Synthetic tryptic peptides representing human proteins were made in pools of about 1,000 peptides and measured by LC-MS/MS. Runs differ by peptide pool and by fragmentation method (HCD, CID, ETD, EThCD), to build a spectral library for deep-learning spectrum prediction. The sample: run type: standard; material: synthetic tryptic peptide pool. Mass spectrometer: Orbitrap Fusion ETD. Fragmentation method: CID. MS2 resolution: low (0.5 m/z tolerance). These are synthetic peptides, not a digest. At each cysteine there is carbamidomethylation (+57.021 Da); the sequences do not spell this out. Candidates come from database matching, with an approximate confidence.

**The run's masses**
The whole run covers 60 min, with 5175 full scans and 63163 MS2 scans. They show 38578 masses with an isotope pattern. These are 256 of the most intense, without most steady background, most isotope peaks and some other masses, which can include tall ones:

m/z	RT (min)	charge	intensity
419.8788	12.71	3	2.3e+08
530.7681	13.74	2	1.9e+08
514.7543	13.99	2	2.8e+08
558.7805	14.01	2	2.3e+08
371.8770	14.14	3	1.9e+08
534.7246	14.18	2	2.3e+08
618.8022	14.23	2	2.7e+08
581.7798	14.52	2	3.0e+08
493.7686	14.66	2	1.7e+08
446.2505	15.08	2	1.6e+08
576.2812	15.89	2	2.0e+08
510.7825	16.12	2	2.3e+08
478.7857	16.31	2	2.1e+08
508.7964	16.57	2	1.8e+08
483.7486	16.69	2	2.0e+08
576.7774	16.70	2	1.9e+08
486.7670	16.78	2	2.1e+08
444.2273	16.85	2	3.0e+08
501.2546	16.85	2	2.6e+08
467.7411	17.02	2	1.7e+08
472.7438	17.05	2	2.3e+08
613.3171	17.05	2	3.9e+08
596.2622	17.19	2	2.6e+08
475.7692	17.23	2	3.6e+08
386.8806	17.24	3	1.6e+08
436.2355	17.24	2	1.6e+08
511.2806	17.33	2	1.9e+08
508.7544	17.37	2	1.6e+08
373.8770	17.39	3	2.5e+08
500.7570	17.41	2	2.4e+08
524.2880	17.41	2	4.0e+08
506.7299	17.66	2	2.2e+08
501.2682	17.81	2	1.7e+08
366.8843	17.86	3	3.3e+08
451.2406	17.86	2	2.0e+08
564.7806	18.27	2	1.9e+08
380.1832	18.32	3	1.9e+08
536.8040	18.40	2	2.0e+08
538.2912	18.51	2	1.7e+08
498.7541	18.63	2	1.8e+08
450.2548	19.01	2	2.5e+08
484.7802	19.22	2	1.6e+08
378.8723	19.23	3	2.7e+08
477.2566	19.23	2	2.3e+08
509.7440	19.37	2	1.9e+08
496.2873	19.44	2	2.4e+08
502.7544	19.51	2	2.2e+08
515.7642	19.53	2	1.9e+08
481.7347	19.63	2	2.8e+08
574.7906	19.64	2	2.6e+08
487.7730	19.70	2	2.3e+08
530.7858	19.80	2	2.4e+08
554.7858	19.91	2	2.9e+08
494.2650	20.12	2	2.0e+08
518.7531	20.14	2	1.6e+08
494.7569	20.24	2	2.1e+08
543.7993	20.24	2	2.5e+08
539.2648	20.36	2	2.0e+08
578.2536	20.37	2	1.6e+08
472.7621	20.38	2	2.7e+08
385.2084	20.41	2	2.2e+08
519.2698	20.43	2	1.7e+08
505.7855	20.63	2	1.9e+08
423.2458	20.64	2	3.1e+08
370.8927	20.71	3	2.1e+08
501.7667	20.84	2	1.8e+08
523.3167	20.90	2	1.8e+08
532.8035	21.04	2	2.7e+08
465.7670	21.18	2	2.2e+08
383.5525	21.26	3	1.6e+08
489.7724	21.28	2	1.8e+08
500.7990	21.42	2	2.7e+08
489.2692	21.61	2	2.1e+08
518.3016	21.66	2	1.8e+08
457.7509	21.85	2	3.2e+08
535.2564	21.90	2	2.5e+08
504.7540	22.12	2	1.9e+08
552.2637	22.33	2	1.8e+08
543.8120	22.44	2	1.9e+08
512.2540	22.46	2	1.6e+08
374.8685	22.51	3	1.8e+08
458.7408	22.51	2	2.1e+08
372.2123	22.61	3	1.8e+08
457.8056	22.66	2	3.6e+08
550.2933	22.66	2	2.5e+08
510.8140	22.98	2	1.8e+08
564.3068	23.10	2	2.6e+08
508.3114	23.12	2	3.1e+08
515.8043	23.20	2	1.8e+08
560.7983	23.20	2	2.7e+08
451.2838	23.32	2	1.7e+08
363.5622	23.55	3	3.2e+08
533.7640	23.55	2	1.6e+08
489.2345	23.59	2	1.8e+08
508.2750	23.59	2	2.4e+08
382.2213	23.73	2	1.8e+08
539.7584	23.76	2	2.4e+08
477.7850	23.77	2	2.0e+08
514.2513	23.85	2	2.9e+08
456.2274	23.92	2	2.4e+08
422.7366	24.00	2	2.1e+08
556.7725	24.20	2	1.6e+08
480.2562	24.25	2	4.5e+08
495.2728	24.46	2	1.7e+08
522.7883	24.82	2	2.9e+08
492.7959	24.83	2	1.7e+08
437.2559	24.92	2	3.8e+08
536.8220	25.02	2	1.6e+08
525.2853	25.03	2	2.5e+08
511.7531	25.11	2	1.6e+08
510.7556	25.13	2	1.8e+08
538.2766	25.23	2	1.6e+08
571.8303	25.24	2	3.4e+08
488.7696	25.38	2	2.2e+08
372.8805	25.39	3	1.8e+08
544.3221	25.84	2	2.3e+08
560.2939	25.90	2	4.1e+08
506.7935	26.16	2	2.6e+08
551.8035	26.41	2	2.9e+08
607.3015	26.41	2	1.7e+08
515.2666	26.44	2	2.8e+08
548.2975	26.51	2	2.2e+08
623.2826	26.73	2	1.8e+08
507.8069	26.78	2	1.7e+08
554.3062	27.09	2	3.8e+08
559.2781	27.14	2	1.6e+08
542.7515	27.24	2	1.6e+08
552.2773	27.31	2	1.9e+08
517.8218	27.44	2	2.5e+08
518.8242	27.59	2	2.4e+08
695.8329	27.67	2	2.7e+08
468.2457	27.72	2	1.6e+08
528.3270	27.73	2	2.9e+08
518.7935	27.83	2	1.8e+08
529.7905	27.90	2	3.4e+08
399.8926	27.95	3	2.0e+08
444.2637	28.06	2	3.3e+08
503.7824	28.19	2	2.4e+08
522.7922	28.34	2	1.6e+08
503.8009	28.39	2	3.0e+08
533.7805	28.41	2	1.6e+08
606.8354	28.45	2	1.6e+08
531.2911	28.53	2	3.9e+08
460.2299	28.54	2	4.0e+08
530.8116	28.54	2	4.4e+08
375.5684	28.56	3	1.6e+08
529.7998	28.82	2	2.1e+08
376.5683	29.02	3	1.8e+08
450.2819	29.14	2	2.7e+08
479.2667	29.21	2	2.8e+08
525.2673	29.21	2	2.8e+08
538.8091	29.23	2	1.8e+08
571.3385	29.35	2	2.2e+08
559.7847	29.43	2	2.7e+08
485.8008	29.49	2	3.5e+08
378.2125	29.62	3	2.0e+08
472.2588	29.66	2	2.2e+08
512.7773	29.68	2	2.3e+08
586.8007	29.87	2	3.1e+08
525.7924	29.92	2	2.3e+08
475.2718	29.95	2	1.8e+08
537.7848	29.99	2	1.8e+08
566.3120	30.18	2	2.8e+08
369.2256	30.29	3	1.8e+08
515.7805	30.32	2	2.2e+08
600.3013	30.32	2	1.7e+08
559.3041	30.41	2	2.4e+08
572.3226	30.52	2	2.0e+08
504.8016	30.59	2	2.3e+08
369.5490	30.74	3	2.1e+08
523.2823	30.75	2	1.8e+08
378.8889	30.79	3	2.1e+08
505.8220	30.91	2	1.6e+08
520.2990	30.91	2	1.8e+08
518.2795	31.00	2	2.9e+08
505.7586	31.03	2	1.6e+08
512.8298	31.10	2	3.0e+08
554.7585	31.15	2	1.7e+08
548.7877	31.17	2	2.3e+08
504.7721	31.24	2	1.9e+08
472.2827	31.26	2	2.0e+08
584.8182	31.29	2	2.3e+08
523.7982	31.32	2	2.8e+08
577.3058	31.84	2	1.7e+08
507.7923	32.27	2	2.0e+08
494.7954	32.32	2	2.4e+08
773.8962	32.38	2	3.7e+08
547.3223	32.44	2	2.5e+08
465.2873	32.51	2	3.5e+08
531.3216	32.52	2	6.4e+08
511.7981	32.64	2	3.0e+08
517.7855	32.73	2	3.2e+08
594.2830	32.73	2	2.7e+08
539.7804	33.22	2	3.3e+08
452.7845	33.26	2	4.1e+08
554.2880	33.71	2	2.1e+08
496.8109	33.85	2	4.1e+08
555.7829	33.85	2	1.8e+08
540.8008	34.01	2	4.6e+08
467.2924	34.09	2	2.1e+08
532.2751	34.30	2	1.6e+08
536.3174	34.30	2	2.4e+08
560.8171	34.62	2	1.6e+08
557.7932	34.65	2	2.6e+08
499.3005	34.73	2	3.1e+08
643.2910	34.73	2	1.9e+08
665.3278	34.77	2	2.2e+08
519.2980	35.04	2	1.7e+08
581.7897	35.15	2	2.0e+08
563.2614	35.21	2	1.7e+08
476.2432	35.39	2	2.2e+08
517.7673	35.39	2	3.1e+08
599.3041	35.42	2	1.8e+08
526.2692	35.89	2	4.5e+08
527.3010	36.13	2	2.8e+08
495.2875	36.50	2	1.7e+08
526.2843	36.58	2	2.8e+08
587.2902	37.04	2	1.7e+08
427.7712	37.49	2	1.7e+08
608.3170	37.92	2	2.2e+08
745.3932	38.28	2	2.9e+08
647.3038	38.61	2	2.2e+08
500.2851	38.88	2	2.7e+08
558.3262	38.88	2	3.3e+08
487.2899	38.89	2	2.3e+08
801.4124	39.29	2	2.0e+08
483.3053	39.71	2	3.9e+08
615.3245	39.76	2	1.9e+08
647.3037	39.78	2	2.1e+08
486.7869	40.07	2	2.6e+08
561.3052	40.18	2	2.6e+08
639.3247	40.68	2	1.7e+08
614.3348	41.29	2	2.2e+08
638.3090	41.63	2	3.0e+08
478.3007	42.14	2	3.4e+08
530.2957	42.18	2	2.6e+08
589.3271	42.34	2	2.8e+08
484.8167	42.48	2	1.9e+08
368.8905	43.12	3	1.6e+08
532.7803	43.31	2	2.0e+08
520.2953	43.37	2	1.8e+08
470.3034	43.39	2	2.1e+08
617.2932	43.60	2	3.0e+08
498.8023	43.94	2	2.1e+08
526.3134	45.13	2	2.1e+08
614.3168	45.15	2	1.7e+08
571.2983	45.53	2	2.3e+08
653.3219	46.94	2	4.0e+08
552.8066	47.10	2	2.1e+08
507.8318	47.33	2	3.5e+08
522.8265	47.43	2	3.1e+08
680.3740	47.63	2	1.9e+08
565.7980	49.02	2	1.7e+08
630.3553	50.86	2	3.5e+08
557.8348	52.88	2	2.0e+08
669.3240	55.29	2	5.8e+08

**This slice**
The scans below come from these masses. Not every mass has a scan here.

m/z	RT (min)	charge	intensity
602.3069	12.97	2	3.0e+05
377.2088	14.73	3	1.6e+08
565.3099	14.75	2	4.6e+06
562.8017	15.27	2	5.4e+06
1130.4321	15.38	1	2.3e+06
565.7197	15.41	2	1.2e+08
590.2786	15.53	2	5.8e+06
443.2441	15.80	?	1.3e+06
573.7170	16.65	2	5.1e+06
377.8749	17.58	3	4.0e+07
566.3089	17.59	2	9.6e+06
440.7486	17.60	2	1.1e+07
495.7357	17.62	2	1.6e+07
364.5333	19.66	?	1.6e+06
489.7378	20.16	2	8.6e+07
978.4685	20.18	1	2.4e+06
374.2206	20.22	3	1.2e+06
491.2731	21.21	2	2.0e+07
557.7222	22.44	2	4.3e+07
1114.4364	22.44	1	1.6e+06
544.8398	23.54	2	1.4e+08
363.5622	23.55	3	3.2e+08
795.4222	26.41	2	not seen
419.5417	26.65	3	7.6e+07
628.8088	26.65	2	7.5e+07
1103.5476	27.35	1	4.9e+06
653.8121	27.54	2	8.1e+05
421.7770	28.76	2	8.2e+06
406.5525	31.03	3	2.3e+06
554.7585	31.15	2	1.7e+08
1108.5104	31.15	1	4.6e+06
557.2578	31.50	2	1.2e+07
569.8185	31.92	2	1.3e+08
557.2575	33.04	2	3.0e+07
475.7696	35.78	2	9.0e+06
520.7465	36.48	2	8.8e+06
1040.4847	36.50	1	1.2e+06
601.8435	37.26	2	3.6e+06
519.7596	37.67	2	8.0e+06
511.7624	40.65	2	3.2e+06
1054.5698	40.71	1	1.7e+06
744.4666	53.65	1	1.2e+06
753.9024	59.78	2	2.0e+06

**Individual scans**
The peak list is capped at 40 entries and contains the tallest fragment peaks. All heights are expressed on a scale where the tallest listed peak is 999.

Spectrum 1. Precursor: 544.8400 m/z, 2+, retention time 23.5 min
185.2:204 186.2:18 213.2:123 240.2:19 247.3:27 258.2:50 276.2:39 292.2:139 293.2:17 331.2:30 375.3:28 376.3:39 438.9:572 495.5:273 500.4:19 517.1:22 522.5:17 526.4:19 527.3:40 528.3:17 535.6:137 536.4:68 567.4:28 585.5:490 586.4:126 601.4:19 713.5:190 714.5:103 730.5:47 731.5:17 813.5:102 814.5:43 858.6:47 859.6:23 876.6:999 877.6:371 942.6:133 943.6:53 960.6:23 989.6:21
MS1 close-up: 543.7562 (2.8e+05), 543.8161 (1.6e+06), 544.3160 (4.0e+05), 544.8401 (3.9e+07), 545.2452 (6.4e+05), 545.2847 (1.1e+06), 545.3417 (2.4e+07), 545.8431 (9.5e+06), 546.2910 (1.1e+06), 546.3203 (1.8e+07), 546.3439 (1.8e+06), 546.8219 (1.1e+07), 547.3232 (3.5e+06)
Best hit: VIYKPIVEK
Posterior probability: 99%
Annotation:
y2 276.2
y3 375.3
y5 585.5
y6 713.5
y7 876.6
y7²⁺ 438.9
y8 989.6
y8²⁺ 495.5
b2 213.2
b3 376.3
b5 601.4
b7 813.5
b8 942.6
y2-H2O 258.2
y5-H2O 567.4
y7-H2O 858.6
b5-H2O²⁺ 292.2
a2 185.2
y5 isotope 586.4
b7 isotope 814.5
y7 isotope 877.6
b8 isotope 943.6

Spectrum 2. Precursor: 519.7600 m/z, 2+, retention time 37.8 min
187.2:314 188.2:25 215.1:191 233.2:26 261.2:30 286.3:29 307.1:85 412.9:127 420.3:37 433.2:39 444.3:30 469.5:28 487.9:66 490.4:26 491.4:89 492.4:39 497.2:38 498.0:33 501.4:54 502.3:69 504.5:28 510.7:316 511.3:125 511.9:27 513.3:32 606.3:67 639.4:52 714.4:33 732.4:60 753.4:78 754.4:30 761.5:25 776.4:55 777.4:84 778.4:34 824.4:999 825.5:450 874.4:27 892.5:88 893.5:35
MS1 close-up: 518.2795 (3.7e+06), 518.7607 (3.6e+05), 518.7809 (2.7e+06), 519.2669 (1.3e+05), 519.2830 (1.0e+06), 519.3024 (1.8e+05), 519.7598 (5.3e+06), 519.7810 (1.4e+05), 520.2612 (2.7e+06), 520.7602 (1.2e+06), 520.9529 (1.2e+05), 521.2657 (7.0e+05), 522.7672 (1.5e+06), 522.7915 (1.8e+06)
Best hit: TIAM(+15.99)WLCK
Posterior probability: 99%
Annotation:
y2 307.1
y3 420.3
y4 606.3
y5 753.4
y6 824.4
y6²⁺ 412.9
b2 215.1
b3 286.3
b4 433.2
b6 732.4
b7 892.5
b6-H2O 714.4
b7-H2O 874.4
a2 187.2
precursor-H2O²⁺ 510.7
y5 isotope 754.4
y6 isotope 825.5
b7 isotope 893.5

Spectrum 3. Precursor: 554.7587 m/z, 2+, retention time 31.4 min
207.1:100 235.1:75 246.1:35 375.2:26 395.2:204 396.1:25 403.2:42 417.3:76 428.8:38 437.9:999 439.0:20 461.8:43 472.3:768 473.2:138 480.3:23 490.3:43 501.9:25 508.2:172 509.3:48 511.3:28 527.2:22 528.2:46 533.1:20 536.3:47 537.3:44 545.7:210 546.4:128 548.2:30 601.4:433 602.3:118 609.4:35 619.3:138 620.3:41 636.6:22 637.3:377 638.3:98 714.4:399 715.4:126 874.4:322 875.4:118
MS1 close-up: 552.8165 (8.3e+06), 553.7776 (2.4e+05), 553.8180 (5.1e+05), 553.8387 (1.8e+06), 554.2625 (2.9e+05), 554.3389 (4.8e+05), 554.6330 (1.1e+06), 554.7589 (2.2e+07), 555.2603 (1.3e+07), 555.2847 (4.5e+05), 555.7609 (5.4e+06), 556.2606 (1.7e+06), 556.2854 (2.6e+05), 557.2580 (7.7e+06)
Best hit: SFCLEPEAR
Posterior probability: 99%
Annotation:
y2 246.1
y3 375.2
y4 472.3
y5 601.4
y6 714.4
y7 874.4
y7²⁺ 437.9
y8²⁺ 511.3
b2 235.1
b3 395.2
b4 508.2
b5 637.3
y7-H2O²⁺ 428.8
b4-H2O 490.3
b5-H2O 619.3
a2 207.1
a4 480.3
a5 609.4
precursor-H2O²⁺ 545.7
b3 isotope 396.1
y4 isotope 473.2
b4 isotope 509.3
y5 isotope 602.3
b5 isotope 638.3
y6 isotope 715.4
y7 isotope 875.4

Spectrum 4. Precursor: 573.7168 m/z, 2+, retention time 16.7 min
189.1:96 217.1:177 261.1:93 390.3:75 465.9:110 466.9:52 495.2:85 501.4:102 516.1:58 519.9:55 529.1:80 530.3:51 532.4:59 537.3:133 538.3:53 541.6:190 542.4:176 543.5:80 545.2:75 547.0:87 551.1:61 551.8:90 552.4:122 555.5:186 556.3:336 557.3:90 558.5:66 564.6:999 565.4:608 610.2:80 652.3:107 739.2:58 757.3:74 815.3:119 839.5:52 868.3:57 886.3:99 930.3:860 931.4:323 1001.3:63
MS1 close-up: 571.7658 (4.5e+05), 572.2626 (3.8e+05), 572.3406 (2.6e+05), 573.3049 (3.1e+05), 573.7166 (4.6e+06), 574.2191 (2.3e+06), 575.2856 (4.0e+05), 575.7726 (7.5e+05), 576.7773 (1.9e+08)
Best hit: SEDM(+31.99)DFENK
Posterior probability: 90%
Annotation:
y2 261.1
y3 390.3
y4 537.3
y5 652.3
y6 815.3
y7 930.3
y7²⁺ 465.9
b2 217.1
b4 495.2
b5 610.2
b6 757.3
b7 886.3
b6-H2O 739.2
b7-H2O 868.3
a2 189.1
precursor-H2O²⁺ 564.6
y4 isotope 538.3
y7 isotope 931.4

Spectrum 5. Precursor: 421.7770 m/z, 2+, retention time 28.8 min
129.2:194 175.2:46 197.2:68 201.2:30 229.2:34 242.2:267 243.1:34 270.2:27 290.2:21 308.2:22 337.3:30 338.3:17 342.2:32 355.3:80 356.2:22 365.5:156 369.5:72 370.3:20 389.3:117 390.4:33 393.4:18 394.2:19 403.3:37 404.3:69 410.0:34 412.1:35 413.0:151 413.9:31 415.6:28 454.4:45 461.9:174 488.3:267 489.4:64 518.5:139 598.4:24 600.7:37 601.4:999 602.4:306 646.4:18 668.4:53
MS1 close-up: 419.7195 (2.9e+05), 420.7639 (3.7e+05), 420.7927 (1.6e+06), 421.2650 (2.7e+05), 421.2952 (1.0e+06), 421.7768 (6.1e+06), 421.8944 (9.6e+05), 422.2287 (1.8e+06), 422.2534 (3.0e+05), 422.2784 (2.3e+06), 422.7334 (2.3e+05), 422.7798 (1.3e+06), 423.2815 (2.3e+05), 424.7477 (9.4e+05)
Best hit: KLLVVDR
Posterior probability: 85%
Annotation:
y1 175.2
y2 290.2
y3 389.3
y4 488.3
y5 601.4
b2 242.2
b3 355.3
b4 454.4
b6 668.4
b3-H2O 337.3
precursor-H2O²⁺ 413.0
b3 isotope 356.2
y3 isotope 390.4
y4 isotope 489.4
y5 isotope 602.4

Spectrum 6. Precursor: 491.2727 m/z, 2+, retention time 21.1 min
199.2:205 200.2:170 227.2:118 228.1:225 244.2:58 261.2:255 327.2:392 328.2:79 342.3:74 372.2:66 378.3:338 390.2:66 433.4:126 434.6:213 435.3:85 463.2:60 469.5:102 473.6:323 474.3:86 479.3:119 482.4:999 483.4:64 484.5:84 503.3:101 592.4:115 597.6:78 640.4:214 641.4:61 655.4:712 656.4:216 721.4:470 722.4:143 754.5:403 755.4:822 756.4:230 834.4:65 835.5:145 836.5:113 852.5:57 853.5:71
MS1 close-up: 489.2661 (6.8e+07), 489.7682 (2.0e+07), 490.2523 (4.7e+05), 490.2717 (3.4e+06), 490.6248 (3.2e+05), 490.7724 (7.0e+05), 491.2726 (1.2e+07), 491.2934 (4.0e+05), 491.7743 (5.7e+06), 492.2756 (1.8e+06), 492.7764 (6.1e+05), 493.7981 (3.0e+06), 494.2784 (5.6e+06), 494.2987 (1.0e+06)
Best hit: LLDHLENK
Posterior probability: 99%
Annotation:
y2 261.2
y3 390.2
y4 503.3
y5 640.4
y6 755.4
y6²⁺ 378.3
b2 227.2
b3 342.3
b4 479.3
b5 592.4
b6 721.4
b7 835.5
y2-NH3 244.2
y3-H2O 372.2
a2 199.2
precursor-H2O²⁺ 482.4
y5 isotope 641.4
b6 isotope 722.4
y6 isotope 756.4

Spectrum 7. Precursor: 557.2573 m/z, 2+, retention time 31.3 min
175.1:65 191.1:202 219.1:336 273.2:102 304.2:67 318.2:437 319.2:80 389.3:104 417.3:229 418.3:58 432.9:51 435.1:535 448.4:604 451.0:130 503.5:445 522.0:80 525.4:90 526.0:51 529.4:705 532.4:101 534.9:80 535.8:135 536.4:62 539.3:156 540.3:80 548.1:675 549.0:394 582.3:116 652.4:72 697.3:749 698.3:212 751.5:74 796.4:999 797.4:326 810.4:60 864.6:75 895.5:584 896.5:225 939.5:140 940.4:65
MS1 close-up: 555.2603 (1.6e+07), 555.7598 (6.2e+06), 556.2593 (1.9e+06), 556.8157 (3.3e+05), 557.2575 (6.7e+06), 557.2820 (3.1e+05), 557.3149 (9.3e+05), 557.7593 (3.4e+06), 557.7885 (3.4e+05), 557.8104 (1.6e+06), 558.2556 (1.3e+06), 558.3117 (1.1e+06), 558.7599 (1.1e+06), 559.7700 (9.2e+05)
Best hit: AFVVDM(+15.99)MER
Posterior probability: 65%
Also possible: AFVVDMM(+15.99)ER (prob. 35%)
The peaks do not settle the modification site.
Annotation (best match):
y1 175.1
y2 304.2
y3 435.1
y4 582.3
y5 697.3
y6 796.4
y7 895.5
y7²⁺ 448.4
y8²⁺ 522.0
b2 219.1
b3 318.2
b4 417.3
b5 532.4
b7 810.4
b8 939.5
a2 191.1
a4 389.3
precursor-H2O²⁺ 548.1
b4 isotope 418.3
y5 isotope 698.3
y6 isotope 797.4
y7 isotope 896.5
b8 isotope 940.4

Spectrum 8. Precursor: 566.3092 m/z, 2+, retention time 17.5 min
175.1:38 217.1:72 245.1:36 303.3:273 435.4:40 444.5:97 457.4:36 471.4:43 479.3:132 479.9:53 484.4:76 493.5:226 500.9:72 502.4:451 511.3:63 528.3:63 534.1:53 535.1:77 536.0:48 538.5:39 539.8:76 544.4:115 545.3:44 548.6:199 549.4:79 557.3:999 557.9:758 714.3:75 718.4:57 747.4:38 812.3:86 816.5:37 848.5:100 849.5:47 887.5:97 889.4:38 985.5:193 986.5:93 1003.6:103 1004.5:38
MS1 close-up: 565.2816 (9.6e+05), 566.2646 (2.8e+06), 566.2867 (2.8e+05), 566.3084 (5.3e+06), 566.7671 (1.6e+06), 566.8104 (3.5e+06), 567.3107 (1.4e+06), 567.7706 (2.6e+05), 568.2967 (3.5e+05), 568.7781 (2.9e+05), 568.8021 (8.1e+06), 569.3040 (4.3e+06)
Best hit: MLAFRQTHK
Posterior probability: 99%
Annotation:
y6 816.5
y7 887.5
y7²⁺ 444.5
y8²⁺ 500.9
b2 245.1
b6 747.4
b7 848.5
b8 985.5
b8²⁺ 493.5
a2 217.1
precursor-H2O²⁺ 557.3
b7 isotope 849.5
b8 isotope 986.5

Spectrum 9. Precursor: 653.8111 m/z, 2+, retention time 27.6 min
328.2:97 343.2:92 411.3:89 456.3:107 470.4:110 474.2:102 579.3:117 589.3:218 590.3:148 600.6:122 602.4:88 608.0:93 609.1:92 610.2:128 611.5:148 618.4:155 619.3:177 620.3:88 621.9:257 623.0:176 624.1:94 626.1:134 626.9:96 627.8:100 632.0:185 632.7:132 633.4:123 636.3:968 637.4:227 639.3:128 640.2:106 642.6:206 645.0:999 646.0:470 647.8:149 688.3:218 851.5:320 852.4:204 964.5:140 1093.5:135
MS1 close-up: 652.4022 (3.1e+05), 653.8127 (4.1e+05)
Best hit: VNELYVDDPDK
Posterior probability: 99%
Annotation:
y4 474.2
y5 589.3
y6 688.3
y7 851.5
y8 964.5
y9 1093.5
b3 343.2
b4 456.3
b5 619.3
precursor-H2O²⁺ 645.0
b5 isotope 620.3
y7 isotope 852.4

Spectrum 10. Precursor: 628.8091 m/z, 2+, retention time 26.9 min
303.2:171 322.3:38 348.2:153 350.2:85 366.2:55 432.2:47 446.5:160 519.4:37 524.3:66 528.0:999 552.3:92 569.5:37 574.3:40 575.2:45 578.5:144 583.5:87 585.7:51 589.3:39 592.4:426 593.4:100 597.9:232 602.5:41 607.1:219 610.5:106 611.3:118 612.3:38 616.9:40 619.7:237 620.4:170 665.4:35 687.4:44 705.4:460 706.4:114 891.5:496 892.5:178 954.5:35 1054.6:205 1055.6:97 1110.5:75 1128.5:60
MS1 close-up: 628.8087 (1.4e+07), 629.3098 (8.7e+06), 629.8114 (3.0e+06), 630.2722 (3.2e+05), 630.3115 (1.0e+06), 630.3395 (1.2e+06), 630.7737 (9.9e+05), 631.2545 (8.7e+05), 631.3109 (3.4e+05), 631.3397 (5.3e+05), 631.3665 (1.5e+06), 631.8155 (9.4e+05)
Best hit: TTYWICERK
Posterior probability: 99%
Annotation:
y2 303.2
y3 432.2
y4 592.4
y5 705.4
y6 891.5
y6²⁺ 446.5
y7 1054.6
y7²⁺ 528.0
y8²⁺ 578.5
b3 366.2
b4 552.3
b5 665.4
b7 954.5
b8 1110.5
y4-H2O 574.3
y4-NH3 575.2
y5-H2O 687.4
y8-H2O²⁺ 569.5
b3-H2O 348.2
a4 524.3
precursor-H2O²⁺ 619.7
y4 isotope 593.4
y5 isotope 706.4
y6 isotope 892.5
y7 isotope 1055.6

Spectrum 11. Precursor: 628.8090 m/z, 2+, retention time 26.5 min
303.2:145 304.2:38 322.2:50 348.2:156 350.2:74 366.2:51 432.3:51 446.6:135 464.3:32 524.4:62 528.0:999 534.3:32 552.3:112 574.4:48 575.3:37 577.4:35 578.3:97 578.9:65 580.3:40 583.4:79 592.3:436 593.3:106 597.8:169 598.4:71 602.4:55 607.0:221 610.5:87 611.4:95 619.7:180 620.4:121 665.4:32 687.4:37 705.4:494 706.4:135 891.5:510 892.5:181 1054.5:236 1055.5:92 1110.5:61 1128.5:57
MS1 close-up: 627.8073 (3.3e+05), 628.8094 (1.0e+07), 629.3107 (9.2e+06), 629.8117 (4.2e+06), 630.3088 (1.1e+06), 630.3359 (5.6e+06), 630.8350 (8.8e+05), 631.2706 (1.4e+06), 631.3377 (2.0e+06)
Same precursor as scan 10 and at about the same time. Recurring here: scan 10's y3, y4, y5, y6, y6²⁺, y7, y7²⁺ and y8²⁺.
Best hit: TTYWICERK
Posterior probability: 99%
Annotation:
y2 303.2
y3 432.3
y4 592.3
y5 705.4
y6 891.5
y6²⁺ 446.6
y7 1054.5
y7²⁺ 528.0
y8²⁺ 578.3
b3 366.2
b4 552.3
b5 665.4
b8 1110.5
y4-H2O 574.4
y5-H2O 687.4
b3-H2O 348.2
b4-H2O 534.3
a4 524.4
precursor-H2O²⁺ 619.7
y4 isotope 593.3
y5 isotope 706.4
y6 isotope 892.5
y7 isotope 1055.5

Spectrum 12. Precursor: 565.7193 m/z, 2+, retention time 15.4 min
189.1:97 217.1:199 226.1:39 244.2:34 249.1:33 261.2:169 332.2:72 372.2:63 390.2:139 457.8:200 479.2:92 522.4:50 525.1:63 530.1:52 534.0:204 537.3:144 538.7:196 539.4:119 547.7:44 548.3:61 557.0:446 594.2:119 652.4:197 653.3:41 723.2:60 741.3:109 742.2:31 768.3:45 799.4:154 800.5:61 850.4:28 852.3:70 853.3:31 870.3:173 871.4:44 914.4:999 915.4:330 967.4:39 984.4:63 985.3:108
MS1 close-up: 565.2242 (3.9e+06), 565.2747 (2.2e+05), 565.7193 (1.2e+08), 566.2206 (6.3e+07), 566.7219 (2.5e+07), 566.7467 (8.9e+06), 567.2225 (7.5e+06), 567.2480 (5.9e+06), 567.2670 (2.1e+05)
Compared with scan 4, the neutral mass is about 16.00 Da lighter. Recurring here: scan 4's b2, y2, y3, y4 and y5. Shifted by that mass: that scan's b4 to 479.2, b5 to 594.2, b6 to 741.3, b7 to 870.3, y6 to 799.4.
Best hit: SEDM(+15.99)DFENK
Posterior probability: 99%
Annotation:
y2 261.2
y3 390.2
y4 537.3
y5 652.4
y6 799.4
y7 914.4
y7²⁺ 457.8
y8²⁺ 522.4
b2 217.1
b3 332.2
b4 479.2
b5 594.2
b6 741.3
b7 870.3
b8 984.4
y2-NH3 244.2
y3-H2O 372.2
b6-H2O 723.2
b7-H2O 852.3
b8-NH3 967.4
a2 189.1
precursor-H2O²⁺ 557.0
y5 isotope 653.3
b6 isotope 742.2
y6 isotope 800.5
b7 isotope 871.4
y7 isotope 915.4

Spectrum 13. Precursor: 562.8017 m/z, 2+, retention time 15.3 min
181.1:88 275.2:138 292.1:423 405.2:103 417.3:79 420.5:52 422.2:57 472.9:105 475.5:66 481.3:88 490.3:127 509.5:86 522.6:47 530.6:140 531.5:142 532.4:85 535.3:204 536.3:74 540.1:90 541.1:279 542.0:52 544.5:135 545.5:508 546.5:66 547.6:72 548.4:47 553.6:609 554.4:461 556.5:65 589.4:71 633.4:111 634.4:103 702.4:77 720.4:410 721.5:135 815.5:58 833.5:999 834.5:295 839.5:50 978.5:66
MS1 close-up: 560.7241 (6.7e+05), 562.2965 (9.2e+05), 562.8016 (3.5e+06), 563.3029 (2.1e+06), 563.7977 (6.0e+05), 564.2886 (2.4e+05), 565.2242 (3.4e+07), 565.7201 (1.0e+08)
Best hit: none found

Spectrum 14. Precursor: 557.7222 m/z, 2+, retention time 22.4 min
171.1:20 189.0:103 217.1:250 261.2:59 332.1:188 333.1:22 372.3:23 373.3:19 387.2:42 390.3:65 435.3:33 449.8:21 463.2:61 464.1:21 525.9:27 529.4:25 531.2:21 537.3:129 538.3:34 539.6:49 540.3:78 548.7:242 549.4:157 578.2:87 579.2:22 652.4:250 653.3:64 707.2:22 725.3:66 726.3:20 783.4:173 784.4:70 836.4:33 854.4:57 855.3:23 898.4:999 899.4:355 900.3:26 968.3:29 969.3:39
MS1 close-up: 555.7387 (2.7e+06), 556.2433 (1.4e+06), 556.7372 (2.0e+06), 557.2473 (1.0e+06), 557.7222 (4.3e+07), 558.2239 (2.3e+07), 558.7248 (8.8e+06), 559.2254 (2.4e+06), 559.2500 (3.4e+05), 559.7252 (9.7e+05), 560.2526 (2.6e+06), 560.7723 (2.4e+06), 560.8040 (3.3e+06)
Compared with scan 12, the neutral mass is about 15.99 Da lighter. Shared peaks include scan 12's b2, b3, y2, y3, y4 and y5. Moved by the same mass: scan 12's b4 to 463.2, b5 to 578.2, b6 to 725.3, b7 to 854.4, b8 to 968.3.
Best hit: SEDMDFENK
Posterior probability: 99%
Annotation:
y2 261.2
y3 390.3
y4 537.3
y5 652.4
y6 783.4
y7 898.4
y7²⁺ 449.8
b2 217.1
b3 332.1
b4 463.2
b5 578.2
b6 725.3
b7 854.4
b8 968.3
b6-H2O 707.2
b7-H2O 836.4
a2 189.0
a4 435.3
precursor-H2O²⁺ 548.7
b4 isotope 464.1
y4 isotope 538.3
b5 isotope 579.2
y5 isotope 653.3
b6 isotope 726.3
y6 isotope 784.4
b7 isotope 855.3
y7 isotope 899.4

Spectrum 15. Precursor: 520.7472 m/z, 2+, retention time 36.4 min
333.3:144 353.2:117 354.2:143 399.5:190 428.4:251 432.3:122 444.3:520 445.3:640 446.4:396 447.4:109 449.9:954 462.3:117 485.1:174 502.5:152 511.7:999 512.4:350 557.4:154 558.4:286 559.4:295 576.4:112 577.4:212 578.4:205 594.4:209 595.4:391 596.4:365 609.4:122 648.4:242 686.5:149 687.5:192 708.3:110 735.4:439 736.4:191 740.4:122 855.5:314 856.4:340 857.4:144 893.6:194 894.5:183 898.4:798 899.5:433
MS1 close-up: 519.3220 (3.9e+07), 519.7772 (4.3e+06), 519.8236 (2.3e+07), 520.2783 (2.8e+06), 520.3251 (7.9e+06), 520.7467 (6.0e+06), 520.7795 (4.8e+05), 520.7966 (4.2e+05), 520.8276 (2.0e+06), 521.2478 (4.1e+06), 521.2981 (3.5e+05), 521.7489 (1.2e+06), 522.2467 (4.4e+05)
Best hit: ALDM(+15.99)FNWK
Posterior probability: 90%
Annotation:
y2 333.3
y6 856.4
b6 708.3
b5-H2O or y4-H2O 576.4
y4 or b5 594.4
precursor-H2O²⁺ 511.7
y6 isotope 857.4

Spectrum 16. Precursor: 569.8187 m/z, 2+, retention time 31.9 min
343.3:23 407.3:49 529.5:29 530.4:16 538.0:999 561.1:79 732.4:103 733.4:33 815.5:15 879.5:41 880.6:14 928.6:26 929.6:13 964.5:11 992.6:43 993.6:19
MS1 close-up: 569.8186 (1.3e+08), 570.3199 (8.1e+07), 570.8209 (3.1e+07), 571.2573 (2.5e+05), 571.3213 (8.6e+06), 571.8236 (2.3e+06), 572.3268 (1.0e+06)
Best hit: RLFLSDM(+15.99)IK
Posterior probability: 99%
Annotation:
y3 407.3
b4 530.4
b6 732.4
b7 879.5
b8 992.6
b6 isotope 733.4
b7 isotope 880.6
b8 isotope 993.6

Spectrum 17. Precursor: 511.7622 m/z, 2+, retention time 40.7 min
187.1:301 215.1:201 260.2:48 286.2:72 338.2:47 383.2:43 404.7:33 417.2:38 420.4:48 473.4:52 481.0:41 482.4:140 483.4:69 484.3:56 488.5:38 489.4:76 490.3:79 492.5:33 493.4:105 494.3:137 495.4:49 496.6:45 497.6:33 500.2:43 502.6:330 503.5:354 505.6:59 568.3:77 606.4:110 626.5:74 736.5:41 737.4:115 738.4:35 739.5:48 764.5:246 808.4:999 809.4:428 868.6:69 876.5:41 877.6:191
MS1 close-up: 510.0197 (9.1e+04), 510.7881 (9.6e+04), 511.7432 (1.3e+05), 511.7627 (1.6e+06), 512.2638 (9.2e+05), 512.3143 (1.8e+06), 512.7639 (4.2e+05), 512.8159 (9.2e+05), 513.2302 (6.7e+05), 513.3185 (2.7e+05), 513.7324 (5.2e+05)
Compared with scan 2, this peptide measures about 16.00 Da lighter. Recurring here: that scan's b2, b3, y3 and y4. Shifted by that mass, divided by the ion's charge: that scan's b4 to 417.2, b7 to 876.5, y5 to 737.4, y6 to 808.4, y6²⁺ to 404.7.
Best hit: TIAMWLCK
Posterior probability: 98%
Annotation:
y3 420.4
y4 606.4
y5 737.4
y6 808.4
y6²⁺ 404.7
b2 215.1
b3 286.2
b4 417.2
b7 876.5
a2 187.1
precursor-H2O²⁺ 502.6
y5 isotope 738.4
y6 isotope 809.4

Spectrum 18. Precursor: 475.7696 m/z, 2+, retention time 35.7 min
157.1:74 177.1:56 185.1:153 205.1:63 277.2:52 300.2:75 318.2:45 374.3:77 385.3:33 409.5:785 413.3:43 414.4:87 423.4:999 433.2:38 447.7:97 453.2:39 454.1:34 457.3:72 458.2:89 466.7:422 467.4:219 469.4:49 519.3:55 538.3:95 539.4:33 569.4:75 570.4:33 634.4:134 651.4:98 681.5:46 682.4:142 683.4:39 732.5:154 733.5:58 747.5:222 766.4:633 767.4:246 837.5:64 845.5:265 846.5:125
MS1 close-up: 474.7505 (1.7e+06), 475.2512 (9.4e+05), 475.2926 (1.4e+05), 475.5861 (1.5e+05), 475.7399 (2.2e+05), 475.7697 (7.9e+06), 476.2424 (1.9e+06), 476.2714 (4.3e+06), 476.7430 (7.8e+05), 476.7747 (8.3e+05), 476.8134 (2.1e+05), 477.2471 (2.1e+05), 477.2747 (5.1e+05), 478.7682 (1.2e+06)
Best hit: LADLRYLS
Posterior probability: 99%
Annotation:
y4 538.3
y5 651.4
y6 766.4
y7 837.5
b2 185.1
b3 300.2
b4 413.3
b5 569.4
b6 732.5
b7 845.5
b7²⁺ 423.4
y5-NH3 634.4
a4 385.3
precursor-H2O²⁺ 466.7
y4 isotope 539.4
b5 isotope 570.4
b6 isotope 733.5
y6 isotope 767.4
b7 isotope 846.5

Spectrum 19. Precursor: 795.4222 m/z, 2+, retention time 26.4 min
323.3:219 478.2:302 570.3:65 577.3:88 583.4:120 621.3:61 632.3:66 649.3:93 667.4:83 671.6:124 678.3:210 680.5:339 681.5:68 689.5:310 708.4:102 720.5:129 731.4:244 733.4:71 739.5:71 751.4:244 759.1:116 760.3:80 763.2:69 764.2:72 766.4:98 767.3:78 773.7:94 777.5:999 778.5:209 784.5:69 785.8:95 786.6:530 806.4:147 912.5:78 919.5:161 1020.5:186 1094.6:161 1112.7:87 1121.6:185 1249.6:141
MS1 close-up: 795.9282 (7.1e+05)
Best hit: IVQQTTLQTVSEDK
Posterior probability: 99%
Annotation:
y4 478.2
y5 577.3
y6 678.3
y7 806.4
y8 919.5
y9 1020.5
y10 1121.6
y11 1249.6
y12²⁺ 689.5
b5 570.3
b7 784.5
b8 912.5
b10 1112.7
y12-H2O²⁺ 680.5
b3-H2O 323.3
b10-H2O 1094.6
precursor-H2O²⁺ 786.6

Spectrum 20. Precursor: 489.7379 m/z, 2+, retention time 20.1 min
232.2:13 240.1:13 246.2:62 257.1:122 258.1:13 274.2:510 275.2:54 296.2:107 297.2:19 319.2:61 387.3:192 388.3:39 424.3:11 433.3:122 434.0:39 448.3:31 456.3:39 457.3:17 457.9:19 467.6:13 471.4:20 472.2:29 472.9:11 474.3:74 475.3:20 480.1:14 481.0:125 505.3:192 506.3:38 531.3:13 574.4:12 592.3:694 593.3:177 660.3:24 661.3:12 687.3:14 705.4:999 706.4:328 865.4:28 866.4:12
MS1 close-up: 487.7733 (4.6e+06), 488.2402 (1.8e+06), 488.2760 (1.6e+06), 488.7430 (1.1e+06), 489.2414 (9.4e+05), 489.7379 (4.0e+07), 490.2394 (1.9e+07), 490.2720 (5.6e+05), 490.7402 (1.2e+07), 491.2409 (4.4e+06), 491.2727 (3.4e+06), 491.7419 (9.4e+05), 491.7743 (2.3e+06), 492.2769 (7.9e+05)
Best hit: LCISGESGR
Posterior probability: 99%
Annotation:
y2 232.2
y3 319.2
y4 448.3
y5 505.3
y6 592.3
y7 705.4
y8 865.4
y8²⁺ 433.3
b2 274.2
b3 387.3
b4 474.3
b5 531.3
b6 660.3
b2-NH3 257.1
b4-H2O 456.3
a2 246.2
precursor-H2O²⁺ 481.0
b3 isotope 388.3
b4 isotope 475.3
y5 isotope 506.3
y6 isotope 593.3
b6 isotope 661.3
y7 isotope 706.4
y8 isotope 866.4

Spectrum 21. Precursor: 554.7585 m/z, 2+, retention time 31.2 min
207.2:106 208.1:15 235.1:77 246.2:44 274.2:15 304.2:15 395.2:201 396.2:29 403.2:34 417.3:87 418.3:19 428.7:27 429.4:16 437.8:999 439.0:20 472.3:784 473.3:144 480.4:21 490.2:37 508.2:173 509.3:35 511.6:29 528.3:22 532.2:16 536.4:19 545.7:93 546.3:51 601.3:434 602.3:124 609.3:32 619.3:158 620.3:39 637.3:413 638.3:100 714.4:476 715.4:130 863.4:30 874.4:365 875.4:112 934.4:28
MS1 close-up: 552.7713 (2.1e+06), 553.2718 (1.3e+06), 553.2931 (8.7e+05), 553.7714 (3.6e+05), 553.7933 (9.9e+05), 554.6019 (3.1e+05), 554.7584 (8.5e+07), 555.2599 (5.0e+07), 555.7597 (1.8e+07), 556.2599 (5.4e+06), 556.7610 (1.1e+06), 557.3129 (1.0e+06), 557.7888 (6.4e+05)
Same precursor as scan 3 and at about the same time. Shared peaks include that scan's b4, b5, y2, y4, y5, y6, y7 and y7²⁺.
Best hit: SFCLEPEAR
Posterior probability: 99%
Annotation:
y2 246.2
y4 472.3
y5 601.3
y6 714.4
y7 874.4
y7²⁺ 437.8
b2 235.1
b3 395.2
b4 508.2
b5 637.3
b7 863.4
b8 934.4
y7-H2O²⁺ 428.7
b4-H2O 490.2
b5-H2O 619.3
a2 207.2
a5 609.3
precursor-H2O²⁺ 545.7
b3 isotope 396.2
y4 isotope 473.3
b4 isotope 509.3
y5 isotope 602.3
b5-H2O isotope 620.3
b5 isotope 638.3
y6 isotope 715.4
y7 isotope 875.4

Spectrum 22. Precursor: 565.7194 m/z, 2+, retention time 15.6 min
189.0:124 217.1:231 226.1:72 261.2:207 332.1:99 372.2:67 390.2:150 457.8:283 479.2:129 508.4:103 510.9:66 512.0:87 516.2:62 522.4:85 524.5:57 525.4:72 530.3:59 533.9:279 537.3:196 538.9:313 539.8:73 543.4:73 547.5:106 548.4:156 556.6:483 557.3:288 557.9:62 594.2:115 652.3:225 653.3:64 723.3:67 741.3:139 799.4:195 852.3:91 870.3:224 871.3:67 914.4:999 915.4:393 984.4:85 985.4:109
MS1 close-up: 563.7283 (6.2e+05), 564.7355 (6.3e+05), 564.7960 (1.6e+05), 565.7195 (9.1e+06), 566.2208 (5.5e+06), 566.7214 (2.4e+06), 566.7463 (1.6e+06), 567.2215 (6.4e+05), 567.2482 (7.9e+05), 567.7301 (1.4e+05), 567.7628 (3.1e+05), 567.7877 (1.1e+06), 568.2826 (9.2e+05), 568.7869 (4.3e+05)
Same precursor as scan 12 and at about the same time. The peaks in common include that scan's y2, y3, y4, y5, y6, y7, y7²⁺ and y8²⁺.
Best hit: SEDM(+15.99)DFENK
Posterior probability: 99%
Annotation:
y2 261.2
y3 390.2
y4 537.3
y5 652.3
y6 799.4
y7 914.4
y7²⁺ 457.8
y8²⁺ 522.4
b2 217.1
b3 332.1
b4 479.2
b5 594.2
b6 741.3
b7 870.3
b8 984.4
y3-H2O 372.2
b6-H2O 723.3
b7-H2O 852.3
a2 189.0
precursor-H2O²⁺ 556.6
y5 isotope 653.3
b7 isotope 871.3
y7 isotope 915.4

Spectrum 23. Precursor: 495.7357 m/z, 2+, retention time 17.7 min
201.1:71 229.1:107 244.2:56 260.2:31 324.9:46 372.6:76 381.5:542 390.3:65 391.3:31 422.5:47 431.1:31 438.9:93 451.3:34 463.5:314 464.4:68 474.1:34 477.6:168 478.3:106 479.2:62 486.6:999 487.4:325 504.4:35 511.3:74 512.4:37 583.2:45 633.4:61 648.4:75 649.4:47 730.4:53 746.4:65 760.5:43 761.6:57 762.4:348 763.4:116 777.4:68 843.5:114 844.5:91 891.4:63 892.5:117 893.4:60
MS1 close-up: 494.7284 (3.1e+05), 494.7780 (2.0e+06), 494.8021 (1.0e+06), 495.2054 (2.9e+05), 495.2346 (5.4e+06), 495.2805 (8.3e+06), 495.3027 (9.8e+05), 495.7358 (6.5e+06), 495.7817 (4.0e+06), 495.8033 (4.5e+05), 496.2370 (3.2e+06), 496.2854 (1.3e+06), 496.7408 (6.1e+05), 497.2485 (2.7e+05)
Best hit: M(+15.99)PLEMEPK
Posterior probability: 85%
Also possible: MPLEM(+15.99)EPK (prob. 15%)
The peaks do not settle the modification site.
Annotation (best match):
y2 244.2
y4 504.4
y5 633.4
y6 746.4
y7 843.5
b7 844.5
precursor-H2O²⁺ 486.6

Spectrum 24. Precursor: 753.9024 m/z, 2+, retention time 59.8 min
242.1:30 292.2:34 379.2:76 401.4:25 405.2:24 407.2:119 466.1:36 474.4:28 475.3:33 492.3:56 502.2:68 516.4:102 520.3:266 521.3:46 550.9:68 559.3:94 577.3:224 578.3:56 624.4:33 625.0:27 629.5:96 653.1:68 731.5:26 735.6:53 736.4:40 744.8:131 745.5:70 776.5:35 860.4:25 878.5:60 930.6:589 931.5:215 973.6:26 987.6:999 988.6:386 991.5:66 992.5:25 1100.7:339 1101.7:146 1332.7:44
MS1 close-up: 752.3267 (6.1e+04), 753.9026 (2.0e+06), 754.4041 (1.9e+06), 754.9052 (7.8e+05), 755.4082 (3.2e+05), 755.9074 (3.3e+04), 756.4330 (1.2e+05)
Best hit: DSGFLGPGFIDLLR
Posterior probability: 99%
Annotation:
y3 401.4
y4 516.4
y5 629.5
y6 776.5
y8 930.6
y8²⁺ 466.1
y9 987.6
y10 1100.7
y10²⁺ 550.9
y11²⁺ 624.4
y12²⁺ 653.1
b4 407.2
b5 520.3
b6 577.3
b8 731.5
b9 878.5
b10 991.5
b13 1332.7
b3-H2O 242.1
b5-H2O 502.2
b6-H2O 559.3
b9-H2O 860.4
b10-H2O 973.6
a4 379.2
a5 492.3
precursor-H2O²⁺ 744.8
b5 isotope 521.3
b6 isotope 578.3
y8 isotope 931.5
y9 isotope 988.6
b10 isotope 992.5
y10 isotope 1101.7

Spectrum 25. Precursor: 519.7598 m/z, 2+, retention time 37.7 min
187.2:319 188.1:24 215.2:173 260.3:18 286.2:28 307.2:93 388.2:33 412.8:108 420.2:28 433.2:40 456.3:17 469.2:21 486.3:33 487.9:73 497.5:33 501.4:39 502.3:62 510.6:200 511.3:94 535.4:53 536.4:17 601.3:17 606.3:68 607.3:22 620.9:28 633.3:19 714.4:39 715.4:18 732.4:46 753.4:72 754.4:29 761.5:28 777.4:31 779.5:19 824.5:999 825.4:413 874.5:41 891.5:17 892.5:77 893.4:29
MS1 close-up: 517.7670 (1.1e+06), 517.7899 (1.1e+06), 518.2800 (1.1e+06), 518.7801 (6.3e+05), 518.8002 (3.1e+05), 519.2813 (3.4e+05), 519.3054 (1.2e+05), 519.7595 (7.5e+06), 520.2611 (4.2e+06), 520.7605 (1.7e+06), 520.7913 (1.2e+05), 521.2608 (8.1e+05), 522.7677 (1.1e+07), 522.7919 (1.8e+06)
Same precursor as scan 2 and at about the same time. Recurring here: scan 2's b6, b7, y2, y3, y4, y5, y6 and y6²⁺.
Best hit: TIAM(+15.99)WLCK
Posterior probability: 99%
Annotation:
y2 307.2
y3 420.2
y4 606.3
y5 753.4
y6 824.5
y6²⁺ 412.8
y7²⁺ 469.2
b2 215.2
b3 286.2
b4 433.2
b6 732.4
b7 892.5
b5-H2O 601.3
b6-H2O 714.4
b7-H2O 874.5
a2 187.2
precursor-H2O²⁺ 510.6
y4 isotope 607.3
y5 isotope 754.4
y6 isotope 825.4
b7 isotope 893.4

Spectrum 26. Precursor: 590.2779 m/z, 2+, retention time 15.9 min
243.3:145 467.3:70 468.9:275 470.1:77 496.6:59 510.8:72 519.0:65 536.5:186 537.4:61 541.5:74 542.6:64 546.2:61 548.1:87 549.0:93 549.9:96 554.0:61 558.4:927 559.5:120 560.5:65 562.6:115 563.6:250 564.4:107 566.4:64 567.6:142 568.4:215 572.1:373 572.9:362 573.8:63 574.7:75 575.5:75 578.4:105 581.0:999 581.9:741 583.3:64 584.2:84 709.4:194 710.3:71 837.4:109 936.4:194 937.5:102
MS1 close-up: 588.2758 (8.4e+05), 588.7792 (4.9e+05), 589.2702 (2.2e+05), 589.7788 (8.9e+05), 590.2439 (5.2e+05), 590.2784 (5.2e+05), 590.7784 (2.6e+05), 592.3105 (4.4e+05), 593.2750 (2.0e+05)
Best hit: unknown

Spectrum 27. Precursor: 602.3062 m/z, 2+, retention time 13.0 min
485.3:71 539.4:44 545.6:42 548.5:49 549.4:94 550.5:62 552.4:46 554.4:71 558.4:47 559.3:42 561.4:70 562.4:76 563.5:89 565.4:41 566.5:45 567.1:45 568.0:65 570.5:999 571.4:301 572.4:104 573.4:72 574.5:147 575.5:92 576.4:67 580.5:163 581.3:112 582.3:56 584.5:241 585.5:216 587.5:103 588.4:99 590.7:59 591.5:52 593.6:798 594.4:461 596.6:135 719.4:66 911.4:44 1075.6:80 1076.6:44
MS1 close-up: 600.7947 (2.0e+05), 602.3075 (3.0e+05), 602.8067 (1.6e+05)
Best hit: KGELGM(+15.99)SPPGSK
Posterior probability: 55%
Annotation:
y11 1075.6
precursor-H2O²⁺ 593.6
y11 isotope 1076.6

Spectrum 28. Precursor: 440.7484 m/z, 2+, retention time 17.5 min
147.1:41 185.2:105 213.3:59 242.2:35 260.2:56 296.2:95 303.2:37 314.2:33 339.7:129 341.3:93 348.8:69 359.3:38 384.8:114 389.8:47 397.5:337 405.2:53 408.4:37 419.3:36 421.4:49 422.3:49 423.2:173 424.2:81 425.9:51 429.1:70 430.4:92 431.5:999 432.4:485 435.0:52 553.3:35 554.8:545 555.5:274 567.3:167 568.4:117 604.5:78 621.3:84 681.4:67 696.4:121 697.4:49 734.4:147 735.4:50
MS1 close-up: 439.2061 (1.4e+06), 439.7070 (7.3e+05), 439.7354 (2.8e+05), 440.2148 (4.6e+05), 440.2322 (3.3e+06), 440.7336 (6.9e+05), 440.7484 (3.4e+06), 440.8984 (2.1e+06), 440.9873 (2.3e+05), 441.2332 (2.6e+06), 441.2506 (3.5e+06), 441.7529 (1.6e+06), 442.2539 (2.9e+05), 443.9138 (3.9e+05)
Best hit: SPEHAVLK
Posterior probability: 99%
Annotation:
y1 147.1
y2 260.2
y3 359.3
y4 430.4
y5 567.3
y6 696.4
y6²⁺ 348.8
y7²⁺ 397.5
b2 185.2
b3 314.2
b6 621.3
b7 734.4
y2-H2O 242.2
y3-H2O 341.3
b3-H2O 296.2
a4 423.2
precursor-H2O²⁺ 431.5
y6 isotope 697.4
b7 isotope 735.4

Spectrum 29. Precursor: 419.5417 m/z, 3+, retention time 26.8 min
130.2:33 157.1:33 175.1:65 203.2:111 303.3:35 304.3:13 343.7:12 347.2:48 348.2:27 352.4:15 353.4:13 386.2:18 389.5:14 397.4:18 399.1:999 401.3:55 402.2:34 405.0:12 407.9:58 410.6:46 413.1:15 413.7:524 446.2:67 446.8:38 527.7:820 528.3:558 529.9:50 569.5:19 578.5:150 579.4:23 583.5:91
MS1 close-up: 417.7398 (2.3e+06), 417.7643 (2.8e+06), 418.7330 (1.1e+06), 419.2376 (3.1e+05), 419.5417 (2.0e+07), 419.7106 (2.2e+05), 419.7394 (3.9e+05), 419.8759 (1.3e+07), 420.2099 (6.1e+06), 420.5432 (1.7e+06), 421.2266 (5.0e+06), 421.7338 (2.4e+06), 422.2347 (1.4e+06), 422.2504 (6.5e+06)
The same neutral mass as scan 11, in a different charge state and at about the same time. The peaks in common include that scan's y2, y6²⁺, y7²⁺ and y8²⁺.
Best hit: TTYWICERK
Posterior probability: 99%
Annotation:
y2 303.3
y6²⁺ 446.2
y7²⁺ 527.7
y8²⁺ 578.5
b2 203.2
y1-NH3 130.2
a2 175.1

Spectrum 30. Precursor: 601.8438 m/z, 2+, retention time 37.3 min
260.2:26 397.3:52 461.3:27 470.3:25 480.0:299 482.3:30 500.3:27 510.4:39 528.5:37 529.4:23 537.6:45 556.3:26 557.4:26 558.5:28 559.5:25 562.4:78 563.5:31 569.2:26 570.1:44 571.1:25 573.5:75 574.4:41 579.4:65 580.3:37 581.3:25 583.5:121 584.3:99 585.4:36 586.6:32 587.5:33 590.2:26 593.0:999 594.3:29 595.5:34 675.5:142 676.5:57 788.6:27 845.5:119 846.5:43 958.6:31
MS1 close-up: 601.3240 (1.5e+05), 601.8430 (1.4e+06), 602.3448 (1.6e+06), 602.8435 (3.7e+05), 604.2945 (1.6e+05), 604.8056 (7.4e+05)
Best hit: EDIGILTWKK
Posterior probability: 99%
Annotation:
y3 461.3
y4 562.4
y5 675.5
y6 788.6
y7 845.5
y8 958.6
y8²⁺ 480.0
b4-H2O 397.3
b5-H2O 510.4
precursor-H2O²⁺ 593.0
y4 isotope 563.5
y5 isotope 676.5
y7 isotope 846.5

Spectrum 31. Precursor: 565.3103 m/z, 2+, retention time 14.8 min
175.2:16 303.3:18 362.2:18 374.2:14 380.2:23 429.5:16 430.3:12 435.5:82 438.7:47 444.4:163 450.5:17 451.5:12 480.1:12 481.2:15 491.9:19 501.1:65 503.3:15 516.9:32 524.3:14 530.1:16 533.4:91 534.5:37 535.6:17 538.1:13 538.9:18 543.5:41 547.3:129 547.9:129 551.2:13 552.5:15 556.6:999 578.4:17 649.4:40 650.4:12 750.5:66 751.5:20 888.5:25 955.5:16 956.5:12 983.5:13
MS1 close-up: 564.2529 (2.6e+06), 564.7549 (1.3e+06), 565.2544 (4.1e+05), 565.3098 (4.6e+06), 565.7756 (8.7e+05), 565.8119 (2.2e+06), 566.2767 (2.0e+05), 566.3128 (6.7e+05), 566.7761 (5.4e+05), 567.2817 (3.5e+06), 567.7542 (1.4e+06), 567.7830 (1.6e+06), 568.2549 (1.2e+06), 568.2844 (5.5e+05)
Best hit: ELHTAQFKR
Posterior probability: 99%
Annotation:
y2 303.3
y5 649.4
y6 750.5
y7²⁺ 444.4
y8²⁺ 501.1
b3 380.2
y7-H2O²⁺ 435.5
precursor-H2O²⁺ 556.6
y5 isotope 650.4
y6 isotope 751.5

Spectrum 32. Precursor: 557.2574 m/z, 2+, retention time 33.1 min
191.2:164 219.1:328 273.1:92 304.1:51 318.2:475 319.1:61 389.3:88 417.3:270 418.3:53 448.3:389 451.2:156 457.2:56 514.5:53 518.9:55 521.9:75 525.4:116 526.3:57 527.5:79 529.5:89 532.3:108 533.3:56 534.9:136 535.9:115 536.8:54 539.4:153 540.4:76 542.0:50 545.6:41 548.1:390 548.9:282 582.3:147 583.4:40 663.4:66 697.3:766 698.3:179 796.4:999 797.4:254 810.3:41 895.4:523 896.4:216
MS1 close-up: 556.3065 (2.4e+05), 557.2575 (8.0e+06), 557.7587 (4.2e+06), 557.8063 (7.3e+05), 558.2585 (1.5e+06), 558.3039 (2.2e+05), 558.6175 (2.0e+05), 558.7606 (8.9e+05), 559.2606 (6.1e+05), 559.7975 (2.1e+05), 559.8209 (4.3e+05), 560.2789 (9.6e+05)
Best hit: AFVVDMM(+15.99)ER
Posterior probability: 95%
Annotation:
y2 304.1
y3 451.2
y4 582.3
y5 697.3
y6 796.4
y7 895.4
y7²⁺ 448.3
y8²⁺ 521.9
b2 219.1
b3 318.2
b4 417.3
b5 532.3
b6 663.4
b7 810.3
a2 191.2
a4 389.3
precursor-H2O²⁺ 548.1
b4 isotope 418.3
y4 isotope 583.4
y5 isotope 698.3
y6 isotope 797.4
y7 isotope 896.4

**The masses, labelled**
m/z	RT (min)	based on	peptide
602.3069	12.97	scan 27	KGELGM(+15.99)SPPGSK (uncertain)
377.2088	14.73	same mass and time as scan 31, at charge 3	ELHTAQFKR
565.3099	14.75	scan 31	ELHTAQFKR
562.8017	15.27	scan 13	unknown
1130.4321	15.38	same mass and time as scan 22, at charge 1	SEDM(+15.99)DFENK
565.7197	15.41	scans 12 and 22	SEDM(+15.99)DFENK
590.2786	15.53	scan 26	unknown
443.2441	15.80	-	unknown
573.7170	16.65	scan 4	SEDM(+31.99)DFENK
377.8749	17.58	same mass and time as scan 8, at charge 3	MLAFRQTHK
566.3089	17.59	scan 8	MLAFRQTHK
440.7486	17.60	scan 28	SPEHAVLK
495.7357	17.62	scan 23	M(+15.99)PLEMEPK (site uncertain)
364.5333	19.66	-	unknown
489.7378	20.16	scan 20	LCISGESGR
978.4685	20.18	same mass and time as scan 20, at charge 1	LCISGESGR
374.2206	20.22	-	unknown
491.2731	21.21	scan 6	LLDHLENK
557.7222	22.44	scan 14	SEDMDFENK
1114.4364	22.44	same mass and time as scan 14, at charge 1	SEDMDFENK
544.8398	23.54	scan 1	VIYKPIVEK
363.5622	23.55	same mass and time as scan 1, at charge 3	VIYKPIVEK
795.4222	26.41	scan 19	IVQQTTLQTVSEDK
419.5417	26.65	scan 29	TTYWICERK
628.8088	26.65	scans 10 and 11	TTYWICERK
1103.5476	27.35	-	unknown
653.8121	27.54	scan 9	VNELYVDDPDK
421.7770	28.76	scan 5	KLLVVDR
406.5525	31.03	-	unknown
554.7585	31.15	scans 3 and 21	SFCLEPEAR
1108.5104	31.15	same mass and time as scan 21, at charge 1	SFCLEPEAR
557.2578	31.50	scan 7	AFVVDM(+15.99)MER (site uncertain)
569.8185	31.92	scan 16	RLFLSDM(+15.99)IK
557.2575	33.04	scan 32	AFVVDMM(+15.99)ER
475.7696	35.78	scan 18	LADLRYLS
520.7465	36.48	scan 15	ALDM(+15.99)FNWK
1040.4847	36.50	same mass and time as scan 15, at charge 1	ALDM(+15.99)FNWK
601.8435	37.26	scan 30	EDIGILTWKK
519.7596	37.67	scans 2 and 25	TIAM(+15.99)WLCK
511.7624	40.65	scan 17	TIAMWLCK
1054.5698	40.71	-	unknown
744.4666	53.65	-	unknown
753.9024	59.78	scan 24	DSGFLGPGFIDLLR